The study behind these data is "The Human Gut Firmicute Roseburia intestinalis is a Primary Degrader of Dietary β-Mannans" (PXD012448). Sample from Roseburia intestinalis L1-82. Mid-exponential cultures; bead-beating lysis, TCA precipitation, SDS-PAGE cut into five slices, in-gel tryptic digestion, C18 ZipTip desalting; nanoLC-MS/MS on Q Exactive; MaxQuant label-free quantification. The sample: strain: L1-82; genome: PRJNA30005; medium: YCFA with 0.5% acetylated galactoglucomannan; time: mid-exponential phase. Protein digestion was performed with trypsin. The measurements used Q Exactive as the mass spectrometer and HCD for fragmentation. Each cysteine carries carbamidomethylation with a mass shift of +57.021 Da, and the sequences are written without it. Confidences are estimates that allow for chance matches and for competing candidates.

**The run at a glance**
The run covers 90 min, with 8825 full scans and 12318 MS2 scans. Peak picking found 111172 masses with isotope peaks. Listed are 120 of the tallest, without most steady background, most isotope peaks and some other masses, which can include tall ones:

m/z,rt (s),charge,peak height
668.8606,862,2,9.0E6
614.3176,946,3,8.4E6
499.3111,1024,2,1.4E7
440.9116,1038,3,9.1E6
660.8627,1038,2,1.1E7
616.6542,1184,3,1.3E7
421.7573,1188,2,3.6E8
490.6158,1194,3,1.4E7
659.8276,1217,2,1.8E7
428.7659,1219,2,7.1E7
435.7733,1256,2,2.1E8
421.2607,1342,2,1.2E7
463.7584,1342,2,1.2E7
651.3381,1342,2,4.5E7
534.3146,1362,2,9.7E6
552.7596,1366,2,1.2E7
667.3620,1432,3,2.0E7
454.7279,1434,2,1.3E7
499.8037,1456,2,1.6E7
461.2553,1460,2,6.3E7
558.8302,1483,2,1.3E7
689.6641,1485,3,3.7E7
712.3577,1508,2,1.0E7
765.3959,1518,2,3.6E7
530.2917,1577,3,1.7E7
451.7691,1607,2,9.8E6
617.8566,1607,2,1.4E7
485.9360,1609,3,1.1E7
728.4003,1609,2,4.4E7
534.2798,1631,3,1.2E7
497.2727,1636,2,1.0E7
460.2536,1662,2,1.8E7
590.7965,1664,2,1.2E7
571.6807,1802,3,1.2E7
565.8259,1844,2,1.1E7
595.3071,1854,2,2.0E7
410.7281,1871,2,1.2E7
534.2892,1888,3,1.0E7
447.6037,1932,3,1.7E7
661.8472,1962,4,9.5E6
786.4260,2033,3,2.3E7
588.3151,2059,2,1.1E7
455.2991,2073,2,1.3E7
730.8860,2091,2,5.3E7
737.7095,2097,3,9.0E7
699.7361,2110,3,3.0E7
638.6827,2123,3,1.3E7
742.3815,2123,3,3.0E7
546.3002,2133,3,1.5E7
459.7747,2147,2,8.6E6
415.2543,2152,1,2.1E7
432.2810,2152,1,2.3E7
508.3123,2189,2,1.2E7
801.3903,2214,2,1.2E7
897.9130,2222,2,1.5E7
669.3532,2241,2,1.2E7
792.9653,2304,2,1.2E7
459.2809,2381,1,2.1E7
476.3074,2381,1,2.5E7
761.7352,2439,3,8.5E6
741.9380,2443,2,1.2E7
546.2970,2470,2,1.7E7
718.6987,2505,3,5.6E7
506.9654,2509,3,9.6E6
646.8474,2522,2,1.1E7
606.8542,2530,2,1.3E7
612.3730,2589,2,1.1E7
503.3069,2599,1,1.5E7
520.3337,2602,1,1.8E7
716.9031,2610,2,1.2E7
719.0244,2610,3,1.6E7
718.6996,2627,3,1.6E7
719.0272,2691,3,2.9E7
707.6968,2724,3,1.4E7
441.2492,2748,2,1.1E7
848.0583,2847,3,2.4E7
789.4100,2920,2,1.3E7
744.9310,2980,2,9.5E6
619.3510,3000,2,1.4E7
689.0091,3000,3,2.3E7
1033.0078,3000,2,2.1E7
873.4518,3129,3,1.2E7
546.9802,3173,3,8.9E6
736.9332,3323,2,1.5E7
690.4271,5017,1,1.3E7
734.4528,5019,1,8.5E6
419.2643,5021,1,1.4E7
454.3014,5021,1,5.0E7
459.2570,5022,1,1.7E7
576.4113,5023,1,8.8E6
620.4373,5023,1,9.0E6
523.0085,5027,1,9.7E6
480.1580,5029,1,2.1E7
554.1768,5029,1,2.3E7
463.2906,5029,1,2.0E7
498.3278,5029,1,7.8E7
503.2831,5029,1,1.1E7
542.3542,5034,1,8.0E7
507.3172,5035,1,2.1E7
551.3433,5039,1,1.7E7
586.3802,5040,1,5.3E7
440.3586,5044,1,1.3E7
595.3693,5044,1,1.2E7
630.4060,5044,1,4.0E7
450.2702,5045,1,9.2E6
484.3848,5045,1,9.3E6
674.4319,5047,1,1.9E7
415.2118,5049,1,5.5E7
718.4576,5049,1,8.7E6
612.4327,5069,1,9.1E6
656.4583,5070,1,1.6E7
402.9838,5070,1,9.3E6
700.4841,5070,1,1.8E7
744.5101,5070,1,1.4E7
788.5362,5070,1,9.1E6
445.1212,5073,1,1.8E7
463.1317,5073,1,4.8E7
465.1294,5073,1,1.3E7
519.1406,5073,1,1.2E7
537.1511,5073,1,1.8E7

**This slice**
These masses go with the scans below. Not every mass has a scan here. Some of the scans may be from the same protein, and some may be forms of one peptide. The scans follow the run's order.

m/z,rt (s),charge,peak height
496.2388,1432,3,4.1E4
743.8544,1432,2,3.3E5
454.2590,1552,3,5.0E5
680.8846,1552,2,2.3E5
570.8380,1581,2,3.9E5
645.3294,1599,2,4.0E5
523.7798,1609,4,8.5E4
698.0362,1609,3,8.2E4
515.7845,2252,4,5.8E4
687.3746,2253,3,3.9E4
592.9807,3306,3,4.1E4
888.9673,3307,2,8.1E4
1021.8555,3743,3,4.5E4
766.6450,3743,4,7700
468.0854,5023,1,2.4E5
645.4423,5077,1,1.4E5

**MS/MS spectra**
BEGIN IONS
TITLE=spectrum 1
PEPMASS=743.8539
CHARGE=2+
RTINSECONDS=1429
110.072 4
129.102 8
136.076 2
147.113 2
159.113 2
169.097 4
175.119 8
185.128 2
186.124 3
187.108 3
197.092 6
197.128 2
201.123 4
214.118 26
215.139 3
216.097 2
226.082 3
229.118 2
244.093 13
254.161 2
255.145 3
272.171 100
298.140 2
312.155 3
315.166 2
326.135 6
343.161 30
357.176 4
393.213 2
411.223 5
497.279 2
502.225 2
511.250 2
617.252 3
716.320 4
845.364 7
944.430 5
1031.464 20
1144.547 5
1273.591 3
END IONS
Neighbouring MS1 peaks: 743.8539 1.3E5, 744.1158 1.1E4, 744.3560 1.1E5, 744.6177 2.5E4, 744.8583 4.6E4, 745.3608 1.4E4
Assigned peaks: 159.11 -> int SV-CO, 169.10 -> int SV-H2O, 175.12 -> y1, 186.12 -> a2, 187.11 -> int SV, 197.09 -> b2-NH3, 201.12 -> int IS, 214.12 -> b2, 216.10 -> int NE-CO, 226.08 -> int NE-H2O, 229.12 -> int VE, 244.09 -> int NE, 254.16 -> y2-H2O, 255.15 -> y2-NH3, 272.17 -> y2, 315.17 -> a3, 326.14 -> b3-NH3, 343.16 -> b3, 357.18 -> int NEI, 502.23 -> y4, 617.25 -> y5, 716.32 -> y6, 845.36 -> y7, 944.43 -> y8, 1031.46 -> y9, 1144.55 -> y10, 1273.59 -> y11
Likeliest peptide: VNEISVEVDDDPR
Probability: 99%

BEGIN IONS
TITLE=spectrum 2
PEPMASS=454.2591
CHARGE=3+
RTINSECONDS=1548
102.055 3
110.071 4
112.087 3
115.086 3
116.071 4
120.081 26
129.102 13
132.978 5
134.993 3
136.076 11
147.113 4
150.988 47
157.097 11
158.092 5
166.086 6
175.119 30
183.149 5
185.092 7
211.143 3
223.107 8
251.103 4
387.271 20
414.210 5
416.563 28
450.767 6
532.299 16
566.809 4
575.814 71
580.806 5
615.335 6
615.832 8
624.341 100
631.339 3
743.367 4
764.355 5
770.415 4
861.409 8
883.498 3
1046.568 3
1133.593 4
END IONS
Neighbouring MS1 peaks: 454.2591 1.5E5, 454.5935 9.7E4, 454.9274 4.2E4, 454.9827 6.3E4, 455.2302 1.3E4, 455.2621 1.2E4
Assigned peaks: 102.06 -> immonium E, 112.09 -> immonium R-NH3, 136.08 -> immonium Y, 157.10 -> int PS-CO, 158.09 -> y1-NH3, 175.12 -> y1, 183.15 -> a2, 185.09 -> int PS, 211.14 -> b2, 223.11 -> int SY-CO, 251.10 -> int SY, 387.27 -> y3, 416.56 -> y10+++, 450.77 -> y7++, 532.30 -> y8++, 566.81 -> y9-H2O++, 575.81 -> y9++, 615.34 -> y10-H2O++, 615.83 -> y10-NH3++, 624.34 -> y10++, 631.34 -> y5, 770.42 -> y6-NH3, 883.50 -> y7-NH3, 1046.57 -> y8-NH3, 1133.59 -> y9-NH3
Likeliest peptide: IPSYIREDVLR
Probability: 99%

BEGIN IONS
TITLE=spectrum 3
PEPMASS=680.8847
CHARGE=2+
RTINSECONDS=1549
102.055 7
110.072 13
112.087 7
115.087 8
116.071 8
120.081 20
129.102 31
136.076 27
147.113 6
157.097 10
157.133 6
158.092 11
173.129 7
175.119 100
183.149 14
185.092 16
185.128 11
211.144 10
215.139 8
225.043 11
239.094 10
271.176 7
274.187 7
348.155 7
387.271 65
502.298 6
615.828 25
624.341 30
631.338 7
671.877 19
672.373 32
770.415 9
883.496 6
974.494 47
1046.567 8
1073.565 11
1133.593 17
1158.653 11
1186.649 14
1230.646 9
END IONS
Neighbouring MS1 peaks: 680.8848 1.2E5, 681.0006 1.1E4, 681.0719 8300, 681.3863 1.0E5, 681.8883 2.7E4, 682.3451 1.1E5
The same neutral mass as scan 2, in a different charge state and at about the same time. Shared peaks include scan 2's b2, y1, y3, y5 and y10++.
Assigned peaks: 102.06 -> immonium E, 112.09 -> immonium R-NH3, 136.08 -> immonium Y, 157.10 -> int PS-CO, 158.09 -> y1-NH3, 175.12 -> y1, 183.15 -> a2, 185.09 -> int PS, 211.14 -> b2, 271.18 -> y2-NH3, 348.16 -> int PSY, 387.27 -> y3, 502.30 -> y4, 615.83 -> y10-NH3++, 624.34 -> y10++, 631.34 -> y5, 671.88 -> prec-H2O++, 672.37 -> prec-NH3++, 770.42 -> y6-NH3, 883.50 -> y7-NH3, 974.49 -> b8, 1046.57 -> y8-NH3, 1073.57 -> b9, 1133.59 -> y9-NH3, 1158.65 -> a10, 1186.65 -> b10, 1230.65 -> y10-NH3
Likeliest peptide: IPSYIREDVLR
Probability: 99%

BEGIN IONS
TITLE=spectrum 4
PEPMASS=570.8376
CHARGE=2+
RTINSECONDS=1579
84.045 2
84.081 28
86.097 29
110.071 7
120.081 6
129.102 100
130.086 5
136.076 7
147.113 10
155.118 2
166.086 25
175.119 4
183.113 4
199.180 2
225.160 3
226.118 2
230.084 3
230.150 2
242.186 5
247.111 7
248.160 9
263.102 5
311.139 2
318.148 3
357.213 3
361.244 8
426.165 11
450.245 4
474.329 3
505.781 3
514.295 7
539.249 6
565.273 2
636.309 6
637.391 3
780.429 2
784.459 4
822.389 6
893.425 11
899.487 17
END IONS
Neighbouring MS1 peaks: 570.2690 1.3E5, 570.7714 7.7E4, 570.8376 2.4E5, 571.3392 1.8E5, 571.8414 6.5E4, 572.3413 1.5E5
Assigned peaks: 84.08 -> immonium K-NH3, 86.10 -> immonium L/I, 120.08 -> immonium F, 129.10 -> y1-H2O, 130.09 -> y1-NH3, 136.08 -> immonium Y, 147.11 -> y1, 225.16 -> b2-NH3, 230.15 -> y2-H2O, 242.19 -> b2, 248.16 -> y2, 357.21 -> b3, 361.24 -> y3, 426.17 -> int DFY, 450.25 -> y7++, 474.33 -> y4, 505.78 -> y8-NH3++, 514.30 -> y8++, 539.25 -> int DFYI, 637.39 -> y5, 780.43 -> b6, 784.46 -> y6, 899.49 -> y7
Likeliest peptide: LKDFYILTK
Probability: 99%
Likely also present: VM[Oxidation]AWADQFR, 2+, precursor 570.27. Ions: 175.12 -> y1, 247.11 -> b2, 318.15 -> b3, 565.27 -> y4, 636.31 -> y5, 822.39 -> y6, 893.43 -> y7

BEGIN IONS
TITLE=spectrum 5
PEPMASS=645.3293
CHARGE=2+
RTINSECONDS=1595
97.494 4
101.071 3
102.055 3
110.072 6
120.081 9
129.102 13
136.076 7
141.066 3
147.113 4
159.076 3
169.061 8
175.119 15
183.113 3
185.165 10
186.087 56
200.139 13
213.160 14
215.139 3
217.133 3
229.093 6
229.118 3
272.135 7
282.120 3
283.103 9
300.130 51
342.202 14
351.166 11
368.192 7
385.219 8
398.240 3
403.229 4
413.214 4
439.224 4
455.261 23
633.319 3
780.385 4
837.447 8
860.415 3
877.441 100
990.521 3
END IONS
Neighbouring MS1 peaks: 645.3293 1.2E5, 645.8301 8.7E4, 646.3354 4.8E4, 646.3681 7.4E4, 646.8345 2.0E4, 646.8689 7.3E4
Assigned peaks: 102.06 -> immonium E, 120.08 -> immonium F, 169.06 -> b2-NH3, 175.12 -> y1, 186.09 -> b2, 229.09 -> int NN, 229.12 -> int EV, 272.14 -> a3, 282.12 -> b3-H2O, 283.10 -> b3-NH3, 300.13 -> b3, 385.22 -> y3-H2O, 403.23 -> y3, 413.21 -> b4, 439.22 -> y7++, 633.32 -> y5, 780.39 -> y6, 860.42 -> y7-NH3, 877.44 -> y7, 990.52 -> y8
Likeliest peptide: ANNIPFTEVER
Probability: 99%

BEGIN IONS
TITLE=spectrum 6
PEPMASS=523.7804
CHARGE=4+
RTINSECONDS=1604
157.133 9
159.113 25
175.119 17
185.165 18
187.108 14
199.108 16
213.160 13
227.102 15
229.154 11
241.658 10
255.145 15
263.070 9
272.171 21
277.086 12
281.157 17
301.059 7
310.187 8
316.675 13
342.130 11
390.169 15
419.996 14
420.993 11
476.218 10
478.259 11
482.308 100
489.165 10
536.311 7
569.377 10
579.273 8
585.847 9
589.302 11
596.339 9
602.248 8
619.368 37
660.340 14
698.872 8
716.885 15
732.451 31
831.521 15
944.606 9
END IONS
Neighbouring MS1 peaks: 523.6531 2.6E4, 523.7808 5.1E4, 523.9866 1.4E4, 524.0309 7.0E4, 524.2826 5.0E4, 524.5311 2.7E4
Assigned peaks: 175.12 -> y1, 185.17 -> int IV-CO, 199.11 -> int PE-CO, 213.16 -> int IV, 227.10 -> int PE, 241.66 -> y4++, 255.15 -> y2-NH3, 263.07 -> int DM[Oxidation], 272.17 -> y2, 277.09 -> int M[Oxidation]E, 310.19 -> y5++, 342.13 -> int PED, 390.17 -> int M[Oxidation]EL, 476.22 -> b4, 478.26 -> y12+++, 482.31 -> y4, 489.17 -> int PEDM[Oxidation], 589.30 -> b5, 596.34 -> b6-CH4SO, 602.25 -> int PEDM[Oxidation]I, 619.37 -> y5, 660.34 -> b6, 716.89 -> y12++, 732.45 -> y6, 831.52 -> y7, 944.61 -> y8
Likeliest peptide: AKM[Oxidation]ELAPEDM[Oxidation]IVLHPLPR
Probability: 99%

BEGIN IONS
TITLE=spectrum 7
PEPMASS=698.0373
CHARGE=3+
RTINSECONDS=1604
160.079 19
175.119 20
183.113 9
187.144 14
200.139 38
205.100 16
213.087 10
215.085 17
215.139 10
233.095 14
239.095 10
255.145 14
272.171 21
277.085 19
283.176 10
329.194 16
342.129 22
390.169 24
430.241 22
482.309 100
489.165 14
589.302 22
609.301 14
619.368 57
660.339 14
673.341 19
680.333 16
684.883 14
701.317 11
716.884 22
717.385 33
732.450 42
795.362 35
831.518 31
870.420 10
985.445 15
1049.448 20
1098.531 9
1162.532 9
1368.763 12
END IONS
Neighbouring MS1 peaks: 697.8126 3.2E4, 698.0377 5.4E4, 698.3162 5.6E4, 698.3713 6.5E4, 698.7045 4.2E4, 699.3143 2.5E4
Same neutral mass as scan 6, at another charge and at about the same time. Shared peaks include that scan's b6, y1, y2, y4, y5, y6, y7 and y12++.
Assigned peaks: 175.12 -> y1, 183.11 -> b2-NH3, 200.14 -> b2, 255.15 -> y2-NH3, 272.17 -> y2, 277.09 -> int M[Oxidation]E, 283.18 -> b3-CH4SO, 342.13 -> int PED, 390.17 -> int M[Oxidation]EL, 482.31 -> y4, 489.17 -> int PEDM[Oxidation], 589.30 -> b5, 619.37 -> y5, 660.34 -> b6, 684.88 -> y12-CH4SO++, 701.32 -> int PEDM[Oxidation]IV, 716.88 -> y12++, 717.39 -> y12++ M+1, 732.45 -> y6, 831.52 -> y7, 1368.76 -> y12-CH4SO
Likeliest peptide: AKM[Oxidation]ELAPEDM[Oxidation]IVLHPLPR
Probability: 99%

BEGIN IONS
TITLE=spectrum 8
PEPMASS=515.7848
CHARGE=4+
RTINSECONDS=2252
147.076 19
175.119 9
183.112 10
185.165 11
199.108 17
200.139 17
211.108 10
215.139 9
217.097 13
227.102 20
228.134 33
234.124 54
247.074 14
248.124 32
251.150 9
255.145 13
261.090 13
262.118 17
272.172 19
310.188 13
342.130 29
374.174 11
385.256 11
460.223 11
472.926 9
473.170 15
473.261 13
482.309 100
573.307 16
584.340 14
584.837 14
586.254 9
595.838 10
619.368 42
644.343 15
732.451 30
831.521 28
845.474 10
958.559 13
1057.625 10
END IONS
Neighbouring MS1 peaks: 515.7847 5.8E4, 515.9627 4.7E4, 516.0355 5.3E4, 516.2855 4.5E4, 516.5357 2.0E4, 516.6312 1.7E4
Relative to scan 7, the neutral mass is about 31.98 Da lighter. Recurring here: scan 7's b2, y1, y2, y4, y5, y6 and y7.
Assigned peaks: 175.12 -> y1, 183.11 -> b2-NH3, 199.11 -> int PE-CO, 200.14 -> b2, 227.10 -> int PE, 247.07 -> int DM, 251.15 -> int LH, 255.15 -> y2-NH3, 261.09 -> int ME, 272.17 -> y2, 310.19 -> y5++, 342.13 -> int PED, 374.17 -> int MEL, 385.26 -> y3, 460.22 -> b4, 472.93 -> y12+++, 473.17 -> int PEDM, 473.26 -> y12+++ M+1, 482.31 -> y4, 573.31 -> b5, 586.25 -> int PEDMI, 595.84 -> y10++, 619.37 -> y5, 644.34 -> b6, 732.45 -> y6, 831.52 -> y7
Likeliest peptide: AKMELAPEDMIVLHPLPR
Probability: 99%

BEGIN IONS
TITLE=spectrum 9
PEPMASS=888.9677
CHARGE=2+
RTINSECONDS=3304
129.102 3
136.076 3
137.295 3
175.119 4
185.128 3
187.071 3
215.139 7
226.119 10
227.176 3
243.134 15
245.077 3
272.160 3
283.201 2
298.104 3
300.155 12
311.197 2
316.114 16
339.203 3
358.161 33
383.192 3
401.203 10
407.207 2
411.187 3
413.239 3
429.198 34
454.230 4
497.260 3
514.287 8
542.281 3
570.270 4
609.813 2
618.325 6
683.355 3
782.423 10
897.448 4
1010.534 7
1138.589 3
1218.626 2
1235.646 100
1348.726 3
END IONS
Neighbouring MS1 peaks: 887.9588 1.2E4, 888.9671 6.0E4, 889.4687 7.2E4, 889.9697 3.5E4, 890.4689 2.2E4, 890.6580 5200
Assigned peaks: 136.08 -> immonium Y, 175.12 -> y1, 185.13 -> int AI, 187.07 -> int DA, 215.14 -> a2, 226.12 -> int PQ, 243.13 -> b2, 245.08 -> int ED, 298.10 -> int EDA-H2O, 300.16 -> int DAI, 316.11 -> int EDA, 339.20 -> int IPQ, 358.16 -> b3, 401.20 -> a4, 407.21 -> y3, 411.19 -> b4-H2O, 429.20 -> b4, 454.23 -> int PQLD, 497.26 -> y8-NH3++, 514.29 -> a5, 542.28 -> b5, 570.27 -> y4, 609.81 -> y10-NH3++, 618.33 -> y10++, 683.36 -> y5, 782.42 -> y6, 897.45 -> y7, 1010.53 -> y8, 1138.59 -> y9, 1218.63 -> y10-NH3, 1235.65 -> y10, 1348.73 -> y11
Likeliest peptide: LEDAIPQLDVLYMTR
Probability: 99%

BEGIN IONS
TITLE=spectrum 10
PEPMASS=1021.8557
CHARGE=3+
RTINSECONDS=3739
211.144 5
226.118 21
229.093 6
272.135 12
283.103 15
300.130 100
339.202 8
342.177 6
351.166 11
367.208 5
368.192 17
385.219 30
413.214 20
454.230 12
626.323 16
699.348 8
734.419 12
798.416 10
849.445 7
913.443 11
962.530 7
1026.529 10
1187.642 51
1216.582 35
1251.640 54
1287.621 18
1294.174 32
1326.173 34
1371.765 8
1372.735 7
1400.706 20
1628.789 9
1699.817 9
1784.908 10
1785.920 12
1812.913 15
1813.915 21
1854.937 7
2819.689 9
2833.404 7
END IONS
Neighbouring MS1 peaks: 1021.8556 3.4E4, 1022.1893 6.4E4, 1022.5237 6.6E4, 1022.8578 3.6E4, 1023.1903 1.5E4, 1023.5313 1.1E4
Against scan 5, the neutral mass is about 1773.90 Da heavier. Recurring here: that scan's b3 and b4. Shifted by that mass, divided by the ion's charge: scan 5's y7++ to 1326.17 (y22++ here).
Assigned peaks: 211.14 -> int IP, 226.12 -> int PQ, 229.09 -> int NN, 272.14 -> a3, 283.10 -> b3-NH3, 300.13 -> b3, 339.20 -> int IPQ, 342.18 -> int NNI, 385.22 -> a4, 413.21 -> b4, 454.23 -> int PQLD, 626.32 -> y10++, 699.35 -> y5, 734.42 -> y6-CH4SO, 798.42 -> y6, 849.45 -> y7-CH4SO, 913.44 -> y7, 962.53 -> y8-CH4SO, 1026.53 -> y8, 1187.64 -> y10-CH4SO, 1251.64 -> y10, 1294.17 -> y22-CH4SO++, 1326.17 -> y22++, 1371.77 -> y12-CH4SO, 1628.79 -> b14, 1699.82 -> b15, 1784.91 -> a16, 1785.92 -> a16 M+1, 1812.91 -> b16, 1813.92 -> b16 M+1
Likeliest peptide: ANNIPFTEVERLEDAIPQLDVLYM[Oxidation]TR
Probability: 90%

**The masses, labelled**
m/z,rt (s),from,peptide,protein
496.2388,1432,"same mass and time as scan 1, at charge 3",VNEISVEVDDDPR,pyrB
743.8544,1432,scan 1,VNEISVEVDDDPR,pyrB
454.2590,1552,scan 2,IPSYIREDVLR,pyrB
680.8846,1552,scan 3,IPSYIREDVLR,pyrB
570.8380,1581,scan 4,LKDFYILTK,pyrB
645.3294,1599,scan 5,ANNIPFTEVER,pyrB
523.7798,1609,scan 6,AKM[Oxidation]ELAPEDM[Oxidation]IVLHPLPR,pyrB
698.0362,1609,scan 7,AKM[Oxidation]ELAPEDM[Oxidation]IVLHPLPR,pyrB
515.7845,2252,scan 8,AKMELAPEDMIVLHPLPR,pyrB
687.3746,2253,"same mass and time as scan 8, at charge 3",AKMELAPEDMIVLHPLPR,pyrB
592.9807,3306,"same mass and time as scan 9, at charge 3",LEDAIPQLDVLYMTR,pyrB
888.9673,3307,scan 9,LEDAIPQLDVLYMTR,pyrB
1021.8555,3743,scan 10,ANNIPFTEVERLEDAIPQLDVLYM[Oxidation]TR,pyrB
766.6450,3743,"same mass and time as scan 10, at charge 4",ANNIPFTEVERLEDAIPQLDVLYM[Oxidation]TR,pyrB
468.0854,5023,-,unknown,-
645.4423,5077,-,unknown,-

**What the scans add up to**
- Scans 1, 2, 3, 4, 5, 6, 7, 8, 9 and 10: 7 peptides of Aspartate carbamoyltransferase (pyrB, A0AAQ2UB41). These scans cover residues 189-225 and 240-279 of its 306 residues.